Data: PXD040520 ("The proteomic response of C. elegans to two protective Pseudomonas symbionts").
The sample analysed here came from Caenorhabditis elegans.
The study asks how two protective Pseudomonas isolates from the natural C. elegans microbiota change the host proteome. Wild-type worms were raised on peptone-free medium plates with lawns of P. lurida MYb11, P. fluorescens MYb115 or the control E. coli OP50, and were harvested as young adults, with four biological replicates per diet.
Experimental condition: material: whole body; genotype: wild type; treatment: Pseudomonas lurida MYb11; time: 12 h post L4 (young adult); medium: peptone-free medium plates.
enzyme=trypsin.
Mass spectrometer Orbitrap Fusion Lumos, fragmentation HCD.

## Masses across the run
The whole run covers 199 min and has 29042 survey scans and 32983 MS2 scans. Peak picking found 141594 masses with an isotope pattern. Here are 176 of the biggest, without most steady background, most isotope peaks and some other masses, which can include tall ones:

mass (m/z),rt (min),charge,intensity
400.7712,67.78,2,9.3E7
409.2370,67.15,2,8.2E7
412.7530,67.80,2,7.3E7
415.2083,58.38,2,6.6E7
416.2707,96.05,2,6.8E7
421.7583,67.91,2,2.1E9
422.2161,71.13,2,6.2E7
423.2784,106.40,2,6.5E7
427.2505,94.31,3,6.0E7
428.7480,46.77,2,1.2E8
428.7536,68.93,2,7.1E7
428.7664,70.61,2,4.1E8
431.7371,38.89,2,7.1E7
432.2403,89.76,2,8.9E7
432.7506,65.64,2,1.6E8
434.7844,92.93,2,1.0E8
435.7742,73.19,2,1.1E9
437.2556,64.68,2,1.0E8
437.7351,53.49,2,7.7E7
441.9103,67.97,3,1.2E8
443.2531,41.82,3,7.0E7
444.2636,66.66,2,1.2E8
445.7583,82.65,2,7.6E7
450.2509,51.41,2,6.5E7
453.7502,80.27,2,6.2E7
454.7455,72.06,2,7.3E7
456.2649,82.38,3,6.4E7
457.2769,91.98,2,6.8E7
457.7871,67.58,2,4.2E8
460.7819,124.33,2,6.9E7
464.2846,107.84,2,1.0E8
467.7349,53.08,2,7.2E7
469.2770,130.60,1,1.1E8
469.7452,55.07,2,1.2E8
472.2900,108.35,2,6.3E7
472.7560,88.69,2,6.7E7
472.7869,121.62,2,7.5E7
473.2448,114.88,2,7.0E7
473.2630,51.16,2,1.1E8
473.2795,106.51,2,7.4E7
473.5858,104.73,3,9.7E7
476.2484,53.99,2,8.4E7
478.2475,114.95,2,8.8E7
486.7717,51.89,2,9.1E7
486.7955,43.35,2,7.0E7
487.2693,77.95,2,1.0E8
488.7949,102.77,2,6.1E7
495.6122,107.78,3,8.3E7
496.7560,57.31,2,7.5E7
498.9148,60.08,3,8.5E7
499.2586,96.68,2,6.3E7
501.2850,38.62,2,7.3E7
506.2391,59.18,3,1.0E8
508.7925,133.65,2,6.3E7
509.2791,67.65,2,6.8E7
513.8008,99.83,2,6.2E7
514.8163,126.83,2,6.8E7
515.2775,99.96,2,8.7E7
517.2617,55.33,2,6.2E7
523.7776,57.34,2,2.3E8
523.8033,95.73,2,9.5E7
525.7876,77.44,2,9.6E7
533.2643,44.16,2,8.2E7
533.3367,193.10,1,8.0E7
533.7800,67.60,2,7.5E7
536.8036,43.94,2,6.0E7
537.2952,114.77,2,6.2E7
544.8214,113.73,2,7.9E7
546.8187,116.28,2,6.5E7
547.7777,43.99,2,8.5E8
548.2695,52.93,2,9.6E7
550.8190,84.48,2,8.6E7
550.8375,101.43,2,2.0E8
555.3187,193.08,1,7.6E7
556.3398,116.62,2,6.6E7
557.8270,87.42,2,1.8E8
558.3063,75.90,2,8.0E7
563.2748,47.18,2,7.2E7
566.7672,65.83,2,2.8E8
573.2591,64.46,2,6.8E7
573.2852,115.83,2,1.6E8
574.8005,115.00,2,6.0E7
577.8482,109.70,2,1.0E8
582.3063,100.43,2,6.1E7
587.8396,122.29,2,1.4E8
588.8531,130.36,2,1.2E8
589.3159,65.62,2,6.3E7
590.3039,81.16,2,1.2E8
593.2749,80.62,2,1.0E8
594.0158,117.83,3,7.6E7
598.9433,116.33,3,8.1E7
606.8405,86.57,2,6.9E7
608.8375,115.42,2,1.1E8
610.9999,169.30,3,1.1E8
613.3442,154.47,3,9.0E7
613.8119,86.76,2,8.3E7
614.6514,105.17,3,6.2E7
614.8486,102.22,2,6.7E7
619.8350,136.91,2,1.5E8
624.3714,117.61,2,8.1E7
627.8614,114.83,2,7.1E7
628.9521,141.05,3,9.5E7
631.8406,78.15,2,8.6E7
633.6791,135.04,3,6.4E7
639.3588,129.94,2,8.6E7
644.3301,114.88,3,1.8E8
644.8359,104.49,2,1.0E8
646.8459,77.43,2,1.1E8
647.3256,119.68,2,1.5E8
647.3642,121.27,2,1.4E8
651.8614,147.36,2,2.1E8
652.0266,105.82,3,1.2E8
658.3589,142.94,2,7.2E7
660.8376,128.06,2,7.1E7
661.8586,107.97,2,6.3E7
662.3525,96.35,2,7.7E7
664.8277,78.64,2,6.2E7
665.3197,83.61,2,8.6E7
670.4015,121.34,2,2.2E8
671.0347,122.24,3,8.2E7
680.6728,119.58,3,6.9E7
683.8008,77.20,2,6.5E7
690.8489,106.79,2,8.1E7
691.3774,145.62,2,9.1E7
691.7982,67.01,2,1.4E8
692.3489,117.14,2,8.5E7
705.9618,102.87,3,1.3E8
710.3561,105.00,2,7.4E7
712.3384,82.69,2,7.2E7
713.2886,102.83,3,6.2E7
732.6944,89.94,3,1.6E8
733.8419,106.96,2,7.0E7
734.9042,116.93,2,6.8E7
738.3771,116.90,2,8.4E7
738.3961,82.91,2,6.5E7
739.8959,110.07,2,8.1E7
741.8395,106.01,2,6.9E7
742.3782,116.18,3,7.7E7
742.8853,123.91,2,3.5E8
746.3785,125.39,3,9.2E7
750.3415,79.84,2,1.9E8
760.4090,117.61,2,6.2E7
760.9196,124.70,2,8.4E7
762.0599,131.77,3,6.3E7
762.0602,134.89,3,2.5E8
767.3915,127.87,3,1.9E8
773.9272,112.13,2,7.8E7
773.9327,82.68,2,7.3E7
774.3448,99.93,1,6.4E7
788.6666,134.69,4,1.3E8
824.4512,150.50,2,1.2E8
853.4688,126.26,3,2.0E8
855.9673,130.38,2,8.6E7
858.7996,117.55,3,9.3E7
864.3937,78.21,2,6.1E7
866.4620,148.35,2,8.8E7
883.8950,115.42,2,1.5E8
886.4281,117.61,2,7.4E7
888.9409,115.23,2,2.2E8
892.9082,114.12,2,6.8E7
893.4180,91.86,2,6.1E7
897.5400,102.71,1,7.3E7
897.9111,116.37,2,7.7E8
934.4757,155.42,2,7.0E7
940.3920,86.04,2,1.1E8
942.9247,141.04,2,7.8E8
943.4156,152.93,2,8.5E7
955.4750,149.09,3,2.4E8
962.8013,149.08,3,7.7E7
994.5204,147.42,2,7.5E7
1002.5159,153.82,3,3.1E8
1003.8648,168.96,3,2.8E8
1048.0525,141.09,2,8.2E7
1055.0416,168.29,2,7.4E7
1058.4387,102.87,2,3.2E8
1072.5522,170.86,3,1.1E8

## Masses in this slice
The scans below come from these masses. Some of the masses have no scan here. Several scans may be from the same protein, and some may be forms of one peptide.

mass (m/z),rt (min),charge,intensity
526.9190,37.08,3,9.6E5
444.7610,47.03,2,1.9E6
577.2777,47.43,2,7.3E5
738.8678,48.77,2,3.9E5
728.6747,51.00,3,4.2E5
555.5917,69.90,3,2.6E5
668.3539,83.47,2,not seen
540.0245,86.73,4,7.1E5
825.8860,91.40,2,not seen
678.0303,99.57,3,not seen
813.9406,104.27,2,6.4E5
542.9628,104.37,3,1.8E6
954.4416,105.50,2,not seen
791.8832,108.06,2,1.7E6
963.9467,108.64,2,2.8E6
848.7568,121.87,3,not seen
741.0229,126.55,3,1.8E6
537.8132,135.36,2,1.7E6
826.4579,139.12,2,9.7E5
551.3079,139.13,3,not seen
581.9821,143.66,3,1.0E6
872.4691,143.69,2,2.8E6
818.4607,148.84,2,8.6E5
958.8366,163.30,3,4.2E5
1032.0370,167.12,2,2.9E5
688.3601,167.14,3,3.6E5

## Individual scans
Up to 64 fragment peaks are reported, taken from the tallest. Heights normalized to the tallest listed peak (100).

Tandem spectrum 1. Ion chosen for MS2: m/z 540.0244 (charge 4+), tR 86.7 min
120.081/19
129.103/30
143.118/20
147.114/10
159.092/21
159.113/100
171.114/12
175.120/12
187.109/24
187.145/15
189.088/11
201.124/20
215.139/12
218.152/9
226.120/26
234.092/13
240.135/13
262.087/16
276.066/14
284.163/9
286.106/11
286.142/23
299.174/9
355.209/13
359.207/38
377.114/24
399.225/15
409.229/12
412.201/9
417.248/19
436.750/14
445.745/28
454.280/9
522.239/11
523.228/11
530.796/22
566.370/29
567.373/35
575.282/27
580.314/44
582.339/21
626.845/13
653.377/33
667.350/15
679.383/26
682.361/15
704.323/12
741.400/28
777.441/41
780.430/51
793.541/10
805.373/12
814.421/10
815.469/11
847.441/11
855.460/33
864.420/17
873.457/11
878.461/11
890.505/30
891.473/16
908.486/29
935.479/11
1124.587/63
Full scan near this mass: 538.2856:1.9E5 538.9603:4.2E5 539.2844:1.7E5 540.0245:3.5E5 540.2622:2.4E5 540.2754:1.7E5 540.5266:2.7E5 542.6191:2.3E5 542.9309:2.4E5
Identified fragments: y1-H2O at 129.103; y1 at 147.114; immonium W at 159.092; a2 at 159.113; b2 at 187.109; y2-NH3 at 201.124; y2 at 218.152; internal PST at 286.142; internal AQV at 299.174; y3 at 355.209; internal TC(+57.02)D at 377.114; y4 at 454.280; y5 at 582.339; y11²⁺ at 626.845; y6 at 653.377; y12-NH3²⁺ at 682.361; y13²⁺ at 741.400; y15²⁺ at 855.460; y16²⁺ at 935.479; y10 at 1124.587
Matches:
* SVTC(+57.02)DLTQKPSTWAQVHAK (0.99)
From: ZP domain-containing protein (CELE_F52E1.14, Q2PJ97)

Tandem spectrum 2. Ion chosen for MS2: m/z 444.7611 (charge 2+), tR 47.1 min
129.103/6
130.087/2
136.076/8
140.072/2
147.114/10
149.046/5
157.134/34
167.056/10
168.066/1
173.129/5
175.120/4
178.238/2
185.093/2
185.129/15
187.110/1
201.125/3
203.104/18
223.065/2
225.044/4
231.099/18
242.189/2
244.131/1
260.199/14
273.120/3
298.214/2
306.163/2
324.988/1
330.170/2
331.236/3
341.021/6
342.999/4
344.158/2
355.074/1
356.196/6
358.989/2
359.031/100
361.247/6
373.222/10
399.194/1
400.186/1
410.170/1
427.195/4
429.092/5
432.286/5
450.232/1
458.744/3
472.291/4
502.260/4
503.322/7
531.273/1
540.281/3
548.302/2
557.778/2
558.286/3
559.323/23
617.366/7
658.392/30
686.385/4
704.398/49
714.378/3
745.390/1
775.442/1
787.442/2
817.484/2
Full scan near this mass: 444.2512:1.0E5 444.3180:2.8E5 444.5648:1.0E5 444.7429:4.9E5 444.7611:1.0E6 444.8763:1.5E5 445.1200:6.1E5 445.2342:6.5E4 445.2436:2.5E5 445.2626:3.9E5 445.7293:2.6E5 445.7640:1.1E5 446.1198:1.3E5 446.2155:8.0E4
Identified fragments: y1-H2O at 129.103; y1-NH3 at 130.087; y1 at 147.114; a2 at 157.134; b2 at 185.129; y2-H2O at 242.189; internal AAT at 244.131; y2 at 260.199; internal SNA at 273.120; internal SNAA at 344.158; y3 at 361.247; y4 at 432.286; y5 at 503.322; y6 at 617.366; y7-H2O at 686.385; y7 at 704.398; y8 at 817.484
Matches:
* ALSNAATLK (0.99)
From: Probable coatomer subunit beta' (copb-2, Q20168)

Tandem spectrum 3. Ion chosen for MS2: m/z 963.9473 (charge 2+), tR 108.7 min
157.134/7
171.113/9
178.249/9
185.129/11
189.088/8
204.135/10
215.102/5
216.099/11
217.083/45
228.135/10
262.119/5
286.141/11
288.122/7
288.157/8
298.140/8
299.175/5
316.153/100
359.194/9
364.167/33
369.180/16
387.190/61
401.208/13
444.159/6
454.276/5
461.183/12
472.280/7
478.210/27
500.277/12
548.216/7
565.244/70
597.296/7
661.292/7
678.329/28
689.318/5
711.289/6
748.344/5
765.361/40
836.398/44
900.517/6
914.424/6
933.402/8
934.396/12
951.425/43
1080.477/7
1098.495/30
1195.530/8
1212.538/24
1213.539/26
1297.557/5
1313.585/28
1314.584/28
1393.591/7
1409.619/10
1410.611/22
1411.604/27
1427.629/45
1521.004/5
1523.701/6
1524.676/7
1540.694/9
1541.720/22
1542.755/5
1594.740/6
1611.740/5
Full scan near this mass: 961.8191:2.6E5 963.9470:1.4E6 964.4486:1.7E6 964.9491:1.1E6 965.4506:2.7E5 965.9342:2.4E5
Identified fragments: internal AL-CO at 157.134; internal VA at 171.113; internal AL at 185.129; a2 at 189.088; y2 at 204.135; internal DV at 215.102; internal NT at 216.099; b2 at 217.083; internal LN at 228.135; internal NF at 262.119; internal DVA at 286.141; a3 at 288.157; b3-H2O at 298.140; internal ALN at 299.175; b3 at 316.153; a4 at 359.194; y3 at 364.167; b4-H2O at 369.180; b4 at 387.190; y4-NH3 at 461.183; a5 at 472.280; y4 at 478.210; b5 at 500.277; y5-NH3 at 548.216; y5 at 565.244; b6-NH3 at 597.296; y6 at 678.329; y7 at 765.361; y8 at 836.398; y9-NH3 at 934.396; y9 at 951.425; y10-H2O at 1080.477; y10 at 1098.495; y11 at 1212.538; y11 M+1 at 1213.539; y12 at 1313.585; y12 M+1 at 1314.584; y13-H2O at 1409.619; y13-NH3 at 1410.611; y13-NH3 M+1 at 1411.604; y13 at 1427.629; y14-NH3 at 1523.701; y15 at 1611.740
Matches:
* TDVALNTNFDASLSNC(+57.02)GK (0.99)
From: ZP domain-containing protein (CELE_F52E1.14, Q2PJ97)

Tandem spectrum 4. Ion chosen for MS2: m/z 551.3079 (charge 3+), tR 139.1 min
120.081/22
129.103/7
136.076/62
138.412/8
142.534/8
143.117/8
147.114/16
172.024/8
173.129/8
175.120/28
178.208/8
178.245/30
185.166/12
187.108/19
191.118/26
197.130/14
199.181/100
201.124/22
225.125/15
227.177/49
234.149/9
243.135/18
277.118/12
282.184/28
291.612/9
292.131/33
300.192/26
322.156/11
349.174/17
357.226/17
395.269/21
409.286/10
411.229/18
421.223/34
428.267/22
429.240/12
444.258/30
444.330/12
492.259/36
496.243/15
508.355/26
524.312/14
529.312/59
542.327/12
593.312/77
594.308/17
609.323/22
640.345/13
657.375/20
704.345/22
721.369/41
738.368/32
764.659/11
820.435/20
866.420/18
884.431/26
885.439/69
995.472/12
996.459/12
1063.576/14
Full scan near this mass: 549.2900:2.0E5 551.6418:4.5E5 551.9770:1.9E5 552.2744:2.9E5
Identified fragments: immonium Y at 136.076; internal LS-CO at 173.129; y1 at 175.120; internal SV at 187.108; a2 at 199.181; internal LS at 201.124; internal LE-H2O at 225.125; b2 at 227.177; internal LE at 243.135; internal LSV-H2O at 282.184; internal YQ at 292.131; internal LSV at 300.192; y2 at 322.156; y3-CH4SO at 357.226; b4-H2O at 409.286; y3 at 421.223; y4 at 492.259; b5-H2O at 508.355; y5-CH4SO at 529.312; y5 at 593.312; y6-CH4SO at 657.375; y6-NH3 at 704.345; y6 at 721.369; y7-CH4SO at 820.435; y7-H2O at 866.420; y7 at 884.431; y8-H2O at 995.472; y8-NH3 at 996.459
Matches:
* LLLSVLEYQTAVM(+15.99)R (0.99)
From: Probable coatomer subunit beta' (copb-2, Q20168)
Further peaks fit a co-eluting peptide: AFFELFSDK (2+, m/z 552.27): y1 at 147.114; y3 at 349.174; y4 at 496.243; y5 at 609.323; y6 at 738.368; y7 at 885.439

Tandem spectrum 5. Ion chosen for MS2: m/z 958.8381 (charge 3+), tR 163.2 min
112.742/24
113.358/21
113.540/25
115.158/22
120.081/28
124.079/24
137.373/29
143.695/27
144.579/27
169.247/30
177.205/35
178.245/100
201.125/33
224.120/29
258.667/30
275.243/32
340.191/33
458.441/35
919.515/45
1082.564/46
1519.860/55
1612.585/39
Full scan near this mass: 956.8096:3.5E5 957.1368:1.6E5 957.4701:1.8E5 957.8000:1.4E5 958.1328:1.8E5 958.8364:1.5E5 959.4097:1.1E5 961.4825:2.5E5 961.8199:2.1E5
Identified fragments: none
Matches: no reliable match

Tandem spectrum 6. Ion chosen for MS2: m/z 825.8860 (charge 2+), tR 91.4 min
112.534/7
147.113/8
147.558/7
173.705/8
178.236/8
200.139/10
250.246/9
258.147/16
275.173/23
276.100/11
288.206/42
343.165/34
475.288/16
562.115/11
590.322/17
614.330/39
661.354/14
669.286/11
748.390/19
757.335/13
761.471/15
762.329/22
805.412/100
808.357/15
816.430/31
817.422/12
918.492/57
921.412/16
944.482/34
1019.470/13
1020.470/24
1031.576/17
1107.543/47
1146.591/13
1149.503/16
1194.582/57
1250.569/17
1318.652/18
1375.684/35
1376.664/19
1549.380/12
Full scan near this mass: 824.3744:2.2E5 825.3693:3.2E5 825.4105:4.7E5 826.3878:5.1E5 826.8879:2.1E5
Identified fragments: y1 at 147.113; y2-NH3 at 258.147; y2 at 275.173; b3 at 276.100; y4 at 475.288; y5 at 590.322; y6 at 661.354; b8-CH4SO at 669.286; y7 at 748.390; y8 at 805.412; y9 at 918.492; y10 at 1031.576; y13 at 1318.652; y14 at 1375.684
Matches:
* GAM(+15.99)GGDDLLGSADSIQK (0.99)
From: Ground-like domain-containing protein (grd-5, O16462)

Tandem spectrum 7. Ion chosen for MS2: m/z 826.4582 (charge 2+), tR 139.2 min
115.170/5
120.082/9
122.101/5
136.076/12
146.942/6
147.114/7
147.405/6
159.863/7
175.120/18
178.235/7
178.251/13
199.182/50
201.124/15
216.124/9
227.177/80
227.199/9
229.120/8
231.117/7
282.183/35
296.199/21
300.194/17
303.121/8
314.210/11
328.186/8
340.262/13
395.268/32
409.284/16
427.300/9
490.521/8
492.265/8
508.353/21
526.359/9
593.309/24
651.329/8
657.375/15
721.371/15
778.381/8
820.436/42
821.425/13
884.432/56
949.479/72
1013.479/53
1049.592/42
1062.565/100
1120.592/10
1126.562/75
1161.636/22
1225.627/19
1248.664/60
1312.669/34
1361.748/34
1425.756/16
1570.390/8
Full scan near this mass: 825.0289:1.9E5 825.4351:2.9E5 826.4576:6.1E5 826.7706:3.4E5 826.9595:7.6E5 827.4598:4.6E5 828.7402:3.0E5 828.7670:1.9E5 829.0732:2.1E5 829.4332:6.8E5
Same neutral mass as scan 4, in a different charge state and at about the same time. Recurring here: scan 4's b2, y1, y4, y5, y6 and y7.
Identified fragments: immonium Y at 136.076; y1 at 175.120; a2 at 199.182; internal LS at 201.124; b2 at 227.177; internal LSV-H2O at 282.183; internal LLS-H2O at 296.199; internal LSV at 300.194; internal LLS at 314.210; b3 at 340.262; b4-H2O at 409.284; b4 at 427.300; y4 at 492.265; b5-H2O at 508.353; b5 at 526.359; y5 at 593.309; y6-CH4SO at 657.375; y6 at 721.371; y7-CH4SO at 820.436; y7 at 884.432; y8-CH4SO at 949.479; y8 at 1013.479; y9-CH4SO at 1062.565; y9 at 1126.562; y10-CH4SO at 1161.636; y10 at 1225.627; y11-CH4SO at 1248.664; y11 at 1312.669; y12-CH4SO at 1361.748; y12 at 1425.756
Matches:
* LLLSVLEYQTAVM(+15.99)R (0.99)
From: Probable coatomer subunit beta' (copb-2, Q20168)

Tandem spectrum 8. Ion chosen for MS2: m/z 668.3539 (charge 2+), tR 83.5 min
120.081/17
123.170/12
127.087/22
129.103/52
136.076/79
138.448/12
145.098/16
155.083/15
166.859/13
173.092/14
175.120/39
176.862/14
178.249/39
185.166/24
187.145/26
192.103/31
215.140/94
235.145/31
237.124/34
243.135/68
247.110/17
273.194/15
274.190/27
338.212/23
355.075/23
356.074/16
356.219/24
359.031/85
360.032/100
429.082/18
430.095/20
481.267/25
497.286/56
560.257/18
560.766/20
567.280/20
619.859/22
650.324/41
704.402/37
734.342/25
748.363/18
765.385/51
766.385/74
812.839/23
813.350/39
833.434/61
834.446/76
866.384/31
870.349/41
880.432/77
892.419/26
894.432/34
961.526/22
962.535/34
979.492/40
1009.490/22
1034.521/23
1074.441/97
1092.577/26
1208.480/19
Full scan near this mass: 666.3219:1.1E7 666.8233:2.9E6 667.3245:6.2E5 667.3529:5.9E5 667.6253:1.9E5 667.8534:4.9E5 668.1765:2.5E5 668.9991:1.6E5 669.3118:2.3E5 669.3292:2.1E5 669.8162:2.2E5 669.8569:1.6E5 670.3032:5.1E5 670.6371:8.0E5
Identified fragments: none
Matches: unassigned

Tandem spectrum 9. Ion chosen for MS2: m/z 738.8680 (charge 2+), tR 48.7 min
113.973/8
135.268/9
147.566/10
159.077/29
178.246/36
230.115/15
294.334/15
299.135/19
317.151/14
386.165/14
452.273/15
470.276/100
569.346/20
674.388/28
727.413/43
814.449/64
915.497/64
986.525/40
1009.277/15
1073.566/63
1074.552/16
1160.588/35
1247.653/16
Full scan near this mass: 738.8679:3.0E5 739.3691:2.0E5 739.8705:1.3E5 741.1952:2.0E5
Identified fragments: b2 at 159.077; b3 at 230.115; b4-H2O at 299.135; b4 at 317.151; b5-H2O at 386.165; y4-H2O at 452.273; y4 at 470.276; y5 at 569.346; y7 at 727.413; y8 at 814.449; y9 at 915.497; y10 at 986.525; y11 at 1073.566; y12 at 1160.588
Matches:
* SAASSSATSSAVPTPR (0.99)
From: Protein hsr-9 (hsr-9, Q7JKP6)

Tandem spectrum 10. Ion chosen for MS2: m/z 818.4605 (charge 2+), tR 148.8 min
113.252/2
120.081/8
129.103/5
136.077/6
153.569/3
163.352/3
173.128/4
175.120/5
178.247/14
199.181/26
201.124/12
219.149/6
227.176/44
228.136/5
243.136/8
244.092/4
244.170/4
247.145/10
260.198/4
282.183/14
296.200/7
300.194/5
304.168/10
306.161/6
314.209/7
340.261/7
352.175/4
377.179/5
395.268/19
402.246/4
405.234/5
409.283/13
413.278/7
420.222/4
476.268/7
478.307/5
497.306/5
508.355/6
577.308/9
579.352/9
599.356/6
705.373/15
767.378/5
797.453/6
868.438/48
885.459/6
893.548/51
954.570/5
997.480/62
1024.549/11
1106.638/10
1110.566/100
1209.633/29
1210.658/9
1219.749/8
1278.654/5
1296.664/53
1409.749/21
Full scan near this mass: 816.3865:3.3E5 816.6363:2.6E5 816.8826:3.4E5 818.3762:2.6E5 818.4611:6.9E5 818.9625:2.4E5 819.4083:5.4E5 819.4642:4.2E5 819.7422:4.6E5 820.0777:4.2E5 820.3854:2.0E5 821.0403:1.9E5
Relative to scan 7, this peptide measures about 16.00 Da lighter. The peaks in common include scan 7's b2, b3 and y1. Shifted by that mass: scan 7's y4 to 476.268, y6 to 705.373, y7 to 868.438, y8 to 997.480, y9 to 1110.566.
Identified fragments: immonium Y at 136.077; internal LS-CO at 173.128; y1 at 175.120; a2 at 199.181; internal LS at 201.124; b2 at 227.176; internal LE at 243.136; internal LSV-H2O at 282.183; internal LLS-H2O at 296.200; internal LSV at 300.194; y2 at 306.161; internal LLS at 314.209; b3 at 340.261; y3 at 405.234; b4-H2O at 409.283; internal LLSV at 413.278; y4 at 476.268; b5-H2O at 508.355; y6 at 705.373; y7 at 868.438; y8 at 997.480; y9 at 1110.566; y10 at 1209.633; y11-H2O at 1278.654; y11 at 1296.664; y12 at 1409.749
Matches:
* LLLSVLEYQTAVMR (0.99)
From: Probable coatomer subunit beta' (copb-2, Q20168)

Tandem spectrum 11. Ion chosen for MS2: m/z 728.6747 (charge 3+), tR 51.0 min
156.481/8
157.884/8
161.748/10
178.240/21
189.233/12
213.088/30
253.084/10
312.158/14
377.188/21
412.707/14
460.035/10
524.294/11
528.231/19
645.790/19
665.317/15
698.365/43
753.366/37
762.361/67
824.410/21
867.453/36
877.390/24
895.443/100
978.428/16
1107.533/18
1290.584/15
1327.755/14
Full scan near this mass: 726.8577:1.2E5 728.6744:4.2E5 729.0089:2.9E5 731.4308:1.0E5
Identified fragments: internal PD at 213.088; internal PDV at 312.158; b8²⁺ at 377.188; b9²⁺ at 412.707; b6 at 524.294; internal PDVTD at 528.231; y5 at 665.317; y6-CH4SO at 698.365; b8 at 753.366; y6 at 762.361; b9 at 824.410; a10 at 867.453; y7 at 877.390; b10 at 895.443; y8 at 978.428; b12 at 1107.533
Matches:
* RPAAAGNDAAPDVTDPSQM(+15.99)QR (0.90)
From: Mitochondrial import receptor subunit TOM20 homolog (tomm-20, Q19766)

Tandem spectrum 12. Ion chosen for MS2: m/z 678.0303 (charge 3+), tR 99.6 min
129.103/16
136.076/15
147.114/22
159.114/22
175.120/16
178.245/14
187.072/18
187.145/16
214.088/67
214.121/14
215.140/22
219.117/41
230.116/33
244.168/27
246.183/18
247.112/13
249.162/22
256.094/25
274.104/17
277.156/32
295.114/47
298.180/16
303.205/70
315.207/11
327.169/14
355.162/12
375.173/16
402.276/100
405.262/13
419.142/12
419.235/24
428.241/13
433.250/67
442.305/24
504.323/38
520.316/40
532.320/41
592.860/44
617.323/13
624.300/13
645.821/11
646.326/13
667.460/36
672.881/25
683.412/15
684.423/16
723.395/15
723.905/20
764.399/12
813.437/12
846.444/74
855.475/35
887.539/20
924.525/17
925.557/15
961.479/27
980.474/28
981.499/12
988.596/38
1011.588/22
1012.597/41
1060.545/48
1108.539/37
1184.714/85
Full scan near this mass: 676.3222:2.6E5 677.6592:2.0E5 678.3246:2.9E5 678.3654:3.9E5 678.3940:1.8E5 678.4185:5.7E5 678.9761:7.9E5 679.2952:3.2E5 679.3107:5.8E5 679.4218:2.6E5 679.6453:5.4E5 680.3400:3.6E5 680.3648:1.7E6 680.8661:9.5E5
Identified fragments: y1-H2O at 129.103; immonium Y at 136.076; y1 at 147.114; b2 at 187.072; y2 at 246.183; b3-H2O at 256.094; b3 at 274.104; internal PVT at 298.180; b4-H2O at 355.162; internal LTC(+57.02) at 375.173; y4 at 442.305; y11²⁺ at 592.860; y6 at 667.460; y12²⁺ at 672.881; y13²⁺ at 723.395; y8 at 887.539; y9 at 988.596; y11 at 1184.714
Matches:
* GESVTLTC(+57.02)PVTGYPKPVVK (0.99)
From: Zwei Ig domain protein zig-1 (zig-1, G5EGI7)

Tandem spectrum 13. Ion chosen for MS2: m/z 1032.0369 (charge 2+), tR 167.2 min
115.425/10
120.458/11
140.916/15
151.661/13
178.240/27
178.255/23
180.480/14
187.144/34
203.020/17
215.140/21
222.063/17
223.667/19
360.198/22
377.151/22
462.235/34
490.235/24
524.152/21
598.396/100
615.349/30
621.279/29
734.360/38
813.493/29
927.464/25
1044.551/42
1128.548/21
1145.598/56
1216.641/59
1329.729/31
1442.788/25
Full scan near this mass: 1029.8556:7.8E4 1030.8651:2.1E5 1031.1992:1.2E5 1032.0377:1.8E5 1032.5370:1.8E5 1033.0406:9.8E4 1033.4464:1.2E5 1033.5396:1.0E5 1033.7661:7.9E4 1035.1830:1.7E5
Identified fragments: b4 at 377.151; a5 at 462.235; b5 at 490.235; y5 at 598.396; b6 at 621.279; b7 at 734.360; y8 at 813.493; y10 at 1044.551; y11 at 1145.598; y12 at 1216.641; y13 at 1329.729; y14 at 1442.788
Matches:
* DFGGLMLLATC(+57.02)AGSAPLLQK (0.90)
From: Probable coatomer subunit beta' (copb-2, Q20168)

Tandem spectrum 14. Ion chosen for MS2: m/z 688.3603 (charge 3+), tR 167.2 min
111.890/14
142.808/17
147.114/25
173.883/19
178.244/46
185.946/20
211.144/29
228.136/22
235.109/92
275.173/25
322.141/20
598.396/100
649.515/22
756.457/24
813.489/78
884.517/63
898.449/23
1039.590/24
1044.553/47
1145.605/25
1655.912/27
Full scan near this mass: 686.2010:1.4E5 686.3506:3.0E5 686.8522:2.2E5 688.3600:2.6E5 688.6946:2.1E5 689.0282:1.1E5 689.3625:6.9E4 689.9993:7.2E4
The same neutral mass as scan 13, at another charge and at about the same time. Shared peaks include that scan's y5, y8, y10 and y11.
Identified fragments: y1 at 147.114; internal PL at 211.144; internal GGL at 228.136; a2 at 235.109; y2 at 275.173; y5 at 598.396; y7 at 756.457; y8 at 813.489; y9 at 884.517; y10 at 1044.553; y11 at 1145.605
Matches:
* DFGGLMLLATC(+57.02)AGSAPLLQK (0.90)
From: Probable coatomer subunit beta' (copb-2, Q20168)

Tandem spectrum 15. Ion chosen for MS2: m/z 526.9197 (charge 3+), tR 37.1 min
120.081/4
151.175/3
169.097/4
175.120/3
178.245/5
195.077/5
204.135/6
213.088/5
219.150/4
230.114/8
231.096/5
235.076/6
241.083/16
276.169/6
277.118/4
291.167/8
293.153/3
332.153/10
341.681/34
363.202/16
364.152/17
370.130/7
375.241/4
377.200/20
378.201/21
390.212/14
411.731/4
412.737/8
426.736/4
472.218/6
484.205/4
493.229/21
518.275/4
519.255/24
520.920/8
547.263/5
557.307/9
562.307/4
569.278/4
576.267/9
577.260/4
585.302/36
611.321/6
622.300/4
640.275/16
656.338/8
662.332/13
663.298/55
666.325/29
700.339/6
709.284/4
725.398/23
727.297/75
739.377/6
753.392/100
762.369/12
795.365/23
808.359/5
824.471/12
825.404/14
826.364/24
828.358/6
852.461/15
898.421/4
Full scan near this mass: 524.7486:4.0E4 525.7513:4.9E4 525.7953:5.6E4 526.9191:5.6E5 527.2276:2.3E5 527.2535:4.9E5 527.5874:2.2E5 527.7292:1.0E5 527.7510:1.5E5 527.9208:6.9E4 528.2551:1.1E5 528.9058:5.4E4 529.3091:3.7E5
Identified fragments: internal PA at 169.097; y2 at 204.135; internal SM(+15.99) at 235.076; y3 at 291.167; b5²⁺ at 293.153; y7-CH4SO²⁺ at 332.153; b6²⁺ at 341.681; y7²⁺ at 364.152; b7²⁺ at 377.200; y4 at 378.201; b8²⁺ at 426.736; internal GREE at 472.218; y5 at 493.229; precursor-H2O³⁺ at 520.920; a5 at 557.307; y6-CH4SO at 576.267; b5 at 585.302; y7-CH4SO at 663.298; y7-H2O at 709.284; a7 at 725.398; y7 at 727.297; b7 at 753.392; y8-CH4SO at 762.369; y8-H2O at 808.359; a8 at 824.471; y8 at 826.364; b8 at 852.461
Matches:
* LGREEPAVSM(+15.99)DSSGK (0.99)
From: Probable coatomer subunit beta' (copb-2, Q20168)

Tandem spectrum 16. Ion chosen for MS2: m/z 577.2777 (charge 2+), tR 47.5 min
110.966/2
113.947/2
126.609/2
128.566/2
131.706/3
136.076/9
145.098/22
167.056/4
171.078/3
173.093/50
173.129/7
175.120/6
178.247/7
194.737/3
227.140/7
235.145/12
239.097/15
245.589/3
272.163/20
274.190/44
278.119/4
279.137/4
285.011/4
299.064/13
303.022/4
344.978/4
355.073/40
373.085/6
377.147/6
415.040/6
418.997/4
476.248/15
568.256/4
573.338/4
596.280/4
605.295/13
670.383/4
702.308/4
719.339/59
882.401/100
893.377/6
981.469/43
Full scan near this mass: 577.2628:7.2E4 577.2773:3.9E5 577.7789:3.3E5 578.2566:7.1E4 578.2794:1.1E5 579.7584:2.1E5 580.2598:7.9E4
Identified fragments: immonium Y at 136.076; a2 at 145.098; b2 at 173.093; y1 at 175.120; b3 at 272.163; y2 at 274.190; y4 at 476.248; y5 at 605.295; y6-NH3 at 702.308; y6 at 719.339; y7 at 882.401; y8 at 981.469
Matches:
* TAVYNESDVR (0.99)
From: Protein hsr-9 (hsr-9, Q7JKP6)

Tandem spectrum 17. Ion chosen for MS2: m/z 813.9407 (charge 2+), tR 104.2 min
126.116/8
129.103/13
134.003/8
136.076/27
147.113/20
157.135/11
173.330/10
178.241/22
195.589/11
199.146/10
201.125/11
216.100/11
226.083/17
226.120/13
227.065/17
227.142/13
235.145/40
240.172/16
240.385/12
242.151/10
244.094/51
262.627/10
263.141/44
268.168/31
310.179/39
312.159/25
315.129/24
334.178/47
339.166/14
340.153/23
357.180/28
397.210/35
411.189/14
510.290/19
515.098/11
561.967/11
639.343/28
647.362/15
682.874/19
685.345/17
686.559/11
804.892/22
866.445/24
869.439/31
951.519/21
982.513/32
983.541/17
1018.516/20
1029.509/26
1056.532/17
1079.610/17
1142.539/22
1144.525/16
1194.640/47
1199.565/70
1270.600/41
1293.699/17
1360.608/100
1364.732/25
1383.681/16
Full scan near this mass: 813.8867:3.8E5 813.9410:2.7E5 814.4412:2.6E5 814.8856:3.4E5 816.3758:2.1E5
Identified fragments: y1-H2O at 129.103; immonium Y at 136.076; y1 at 147.113; a2 at 235.145; b2 at 263.141; y2 at 310.179; b3 at 334.178; y3 at 397.210; y4 at 510.290; y11²⁺ at 647.362; y12²⁺ at 682.874; y8 at 951.519; b9 at 1018.516; y9 at 1079.610; y10 at 1194.640; y11 at 1293.699; y12 at 1364.732
Matches:
* VYAVDKDLNVISYK (0.99)
From: Probable coatomer subunit beta' (copb-2, Q20168)

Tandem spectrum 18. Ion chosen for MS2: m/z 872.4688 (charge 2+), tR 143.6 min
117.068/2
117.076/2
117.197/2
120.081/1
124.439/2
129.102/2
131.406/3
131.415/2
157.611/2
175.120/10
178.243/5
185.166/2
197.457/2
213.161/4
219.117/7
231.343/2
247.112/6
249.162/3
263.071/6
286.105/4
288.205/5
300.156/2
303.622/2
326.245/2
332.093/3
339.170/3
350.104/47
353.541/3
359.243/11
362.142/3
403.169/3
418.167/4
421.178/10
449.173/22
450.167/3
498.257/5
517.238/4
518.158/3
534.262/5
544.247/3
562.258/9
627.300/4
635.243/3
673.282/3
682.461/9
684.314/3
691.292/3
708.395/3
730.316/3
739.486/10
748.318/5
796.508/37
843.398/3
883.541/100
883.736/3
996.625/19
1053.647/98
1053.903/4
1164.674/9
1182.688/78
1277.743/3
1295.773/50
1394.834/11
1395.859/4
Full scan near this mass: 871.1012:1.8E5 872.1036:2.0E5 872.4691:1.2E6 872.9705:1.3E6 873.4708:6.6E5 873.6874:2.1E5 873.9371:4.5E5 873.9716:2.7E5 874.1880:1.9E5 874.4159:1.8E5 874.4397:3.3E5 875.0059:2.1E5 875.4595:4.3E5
Identified fragments: y1 at 175.120; internal VL-CO at 185.166; internal VL at 213.161; internal M(+15.99)V-CO at 219.117; internal M(+15.99)V at 247.112; internal DM(+15.99) at 263.071; b3-CH4SO at 286.105; y2 at 288.205; internal LEG at 300.156; b3-H2O at 332.093; b3 at 350.104; y3 at 359.243; internal DM(+15.99)V at 362.142; a4 at 421.178; b4 at 449.173; b5-CH4SO at 498.257; a5 at 534.262; b5-H2O at 544.247; b5 at 562.258; b6-CH4SO at 627.300; b6-H2O at 673.282; y6 at 682.461; b7-H2O at 730.316; y7 at 739.486; b7 at 748.318; y8 at 796.508; b8-H2O at 843.398; y9 at 883.541; y10 at 996.625; y11 at 1053.647; y12-H2O at 1164.674; y12 at 1182.688; y13 at 1295.773; y14 at 1394.834
Matches:
* SDM(+15.99)VLEGISGGPLLALR (0.99)
From: Probable coatomer subunit beta' (copb-2, Q20168)

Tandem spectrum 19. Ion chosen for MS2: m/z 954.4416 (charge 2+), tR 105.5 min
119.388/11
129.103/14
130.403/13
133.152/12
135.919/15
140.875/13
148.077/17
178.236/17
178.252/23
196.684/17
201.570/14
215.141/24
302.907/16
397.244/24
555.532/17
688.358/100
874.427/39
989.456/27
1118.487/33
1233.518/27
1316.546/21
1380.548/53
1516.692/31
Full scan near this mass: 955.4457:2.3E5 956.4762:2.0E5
Identified fragments: y1-H2O at 129.103; b2 at 215.141; b4-H2O at 397.244; y6 at 688.358; y8 at 874.427; y9 at 989.456; y10 at 1118.487; y11 at 1233.518; y12 at 1380.548
Matches:
* LTISIM(+15.99)DEDGEPTDEVK (0.90)
From: Protein hsr-9 (hsr-9, Q7JKP6)

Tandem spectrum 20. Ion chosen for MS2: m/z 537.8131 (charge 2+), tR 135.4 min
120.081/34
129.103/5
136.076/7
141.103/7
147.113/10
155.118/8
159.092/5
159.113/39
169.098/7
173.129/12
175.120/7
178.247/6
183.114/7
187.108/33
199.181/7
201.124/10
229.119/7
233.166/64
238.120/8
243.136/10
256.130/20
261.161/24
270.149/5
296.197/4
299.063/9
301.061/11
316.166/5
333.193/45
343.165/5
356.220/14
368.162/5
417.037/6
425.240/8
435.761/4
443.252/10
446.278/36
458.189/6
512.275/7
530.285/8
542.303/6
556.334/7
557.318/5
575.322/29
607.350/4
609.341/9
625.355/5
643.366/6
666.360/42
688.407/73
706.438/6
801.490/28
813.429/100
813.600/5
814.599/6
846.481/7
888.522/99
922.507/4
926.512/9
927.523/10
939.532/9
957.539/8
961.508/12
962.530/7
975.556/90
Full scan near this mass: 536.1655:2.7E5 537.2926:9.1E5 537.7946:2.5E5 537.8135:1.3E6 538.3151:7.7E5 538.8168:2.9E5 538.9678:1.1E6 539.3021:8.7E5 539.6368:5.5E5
Identified fragments: y1-H2O at 129.103; y1 at 147.113; immonium W at 159.092; a2 at 159.113; b2-H2O at 169.098; internal SI-CO at 173.129; internal SI-H2O at 183.114; b2 at 187.108; internal SI at 201.124; internal LE at 243.136; b3-H2O at 256.130; y2-NH3 at 316.166; y2 at 333.193; internal ILE at 356.220; y7-H2O²⁺ at 435.761; internal SILE at 443.252; y3 at 446.278; internal LELW at 542.303; y4 at 575.322; y5 at 688.407; y6 at 801.490; y7 at 888.522; y8-H2O at 957.539; y8 at 975.556
Matches:
* VSSILELWK (0.99)
From: Probable coatomer subunit beta' (copb-2, Q20168)
Further peaks fit a co-eluting peptide: FLFGYLGTR (2+, m/z 537.29): y1 at 175.120; b2 at 261.161; y5 at 609.341; y6 at 666.360; y7 at 813.429; y8 at 926.512

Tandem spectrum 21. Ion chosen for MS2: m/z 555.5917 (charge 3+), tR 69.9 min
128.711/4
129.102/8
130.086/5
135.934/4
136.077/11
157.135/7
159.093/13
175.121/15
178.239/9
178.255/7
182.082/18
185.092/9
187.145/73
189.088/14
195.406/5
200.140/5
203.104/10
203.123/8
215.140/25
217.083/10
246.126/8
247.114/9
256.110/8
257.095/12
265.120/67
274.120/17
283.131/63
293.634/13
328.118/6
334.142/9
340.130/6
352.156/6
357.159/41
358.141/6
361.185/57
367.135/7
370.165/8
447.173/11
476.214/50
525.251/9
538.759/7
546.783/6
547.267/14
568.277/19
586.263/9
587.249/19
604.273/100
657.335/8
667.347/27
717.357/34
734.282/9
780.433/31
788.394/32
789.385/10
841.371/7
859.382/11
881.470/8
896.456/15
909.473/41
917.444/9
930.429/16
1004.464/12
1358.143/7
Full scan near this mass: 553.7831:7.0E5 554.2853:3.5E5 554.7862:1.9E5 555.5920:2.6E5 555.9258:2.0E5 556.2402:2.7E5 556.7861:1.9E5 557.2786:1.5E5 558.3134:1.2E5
Identified fragments: y1 at 175.121; a2 at 187.145; internal ST at 189.088; b2 at 215.140; internal ES at 217.083; y5-H2O²⁺ at 293.634; y3 at 361.185; internal STEE at 447.173; y4 at 476.214; y5-H2O at 586.263; y5-NH3 at 587.249; y5 at 604.273; y6 at 717.357; y7 at 788.394; b8-H2O at 859.382; y8 at 917.444; y9 at 1004.464
Matches:
* TISTEESEAIQDGER (0.99)
From: Probable coatomer subunit beta' (copb-2, Q20168)

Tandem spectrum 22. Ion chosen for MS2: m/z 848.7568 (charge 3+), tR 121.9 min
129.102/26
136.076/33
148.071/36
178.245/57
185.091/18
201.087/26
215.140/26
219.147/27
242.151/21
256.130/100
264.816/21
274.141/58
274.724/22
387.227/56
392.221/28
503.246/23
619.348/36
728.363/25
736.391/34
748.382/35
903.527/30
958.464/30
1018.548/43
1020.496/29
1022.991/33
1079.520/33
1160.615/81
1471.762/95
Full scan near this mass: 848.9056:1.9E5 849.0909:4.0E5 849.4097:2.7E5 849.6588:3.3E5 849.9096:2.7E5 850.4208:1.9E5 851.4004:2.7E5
Identified fragments: y1-H2O at 129.102; internal EA at 201.087; internal VAA at 242.151; b3-H2O at 256.130; b3 at 274.141; b4 at 387.227; y14²⁺ at 736.391; y8 at 903.527; y18²⁺ at 958.464; y9 at 1018.548; y19²⁺ at 1022.991; y20²⁺ at 1079.520; y11 at 1160.615; y14 at 1471.762
Matches:
* SSVIIEAEDEPDVAADVTALDKEK (0.90)
From: Protein hsr-9 (hsr-9, Q7JKP6)

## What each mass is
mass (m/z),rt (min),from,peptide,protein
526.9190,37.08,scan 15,LGREEPAVSM(+15.99)DSSGK,copb-2
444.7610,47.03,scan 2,ALSNAATLK,copb-2
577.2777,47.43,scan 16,TAVYNESDVR,hsr-9
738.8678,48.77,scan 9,SAASSSATSSAVPTPR,hsr-9
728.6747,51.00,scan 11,RPAAAGNDAAPDVTDPSQM(+15.99)QR,tomm-20
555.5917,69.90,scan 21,TISTEESEAIQDGER,copb-2
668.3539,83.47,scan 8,unassigned,-
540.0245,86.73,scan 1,SVTC(+57.02)DLTQKPSTWAQVHAK,ZP domain-containing protein (Q2PJ97)
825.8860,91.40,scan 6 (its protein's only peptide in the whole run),GAM(+15.99)GGDDLLGSADSIQK,grd-5 (rests on one peptide)
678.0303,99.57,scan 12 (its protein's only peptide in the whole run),GESVTLTC(+57.02)PVTGYPKPVVK,zig-1 (rests on one peptide)
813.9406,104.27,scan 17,VYAVDKDLNVISYK,copb-2
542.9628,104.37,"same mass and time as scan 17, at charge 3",VYAVDKDLNVISYK,copb-2
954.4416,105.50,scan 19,LTISIM(+15.99)DEDGEPTDEVK,hsr-9
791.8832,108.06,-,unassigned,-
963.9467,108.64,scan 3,TDVALNTNFDASLSNC(+57.02)GK,ZP domain-containing protein (Q2PJ97)
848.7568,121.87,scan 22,SSVIIEAEDEPDVAADVTALDKEK,hsr-9
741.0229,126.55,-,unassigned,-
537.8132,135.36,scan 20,VSSILELWK,copb-2
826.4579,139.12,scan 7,LLLSVLEYQTAVM(+15.99)R,copb-2
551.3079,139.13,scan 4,LLLSVLEYQTAVM(+15.99)R,copb-2
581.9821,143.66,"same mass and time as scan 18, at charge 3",SDM(+15.99)VLEGISGGPLLALR,copb-2
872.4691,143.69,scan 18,SDM(+15.99)VLEGISGGPLLALR,copb-2
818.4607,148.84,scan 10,LLLSVLEYQTAVMR,copb-2
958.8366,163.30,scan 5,unassigned,-
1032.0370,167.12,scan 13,DFGGLMLLATC(+57.02)AGSAPLLQK,copb-2
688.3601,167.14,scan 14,DFGGLMLLATC(+57.02)AGSAPLLQK,copb-2

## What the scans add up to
- Scans 1 and 3: 2 peptides of ZP domain-containing protein (CELE_F52E1.14, Q2PJ97). These scans cover residues 20-38 and 84-101 of its 203 residues.
- Scans 2, 4, 7, 10, 13, 14, 15, 17, 18, 20 and 21: 8 peptides of Probable coatomer subunit beta' (copb-2, Q20168). These scans cover residues 299-313, 329-343, 429-445, 572-599, 671-679, 694-713 and 765-773 of its 1000 residues.
- Scans 9, 16, 19 and 22: 4 peptides of Protein hsr-9 (hsr-9, Q7JKP6). These scans cover residues 64-87, 415-430, 791-800 and 818-834 of its 1165 residues.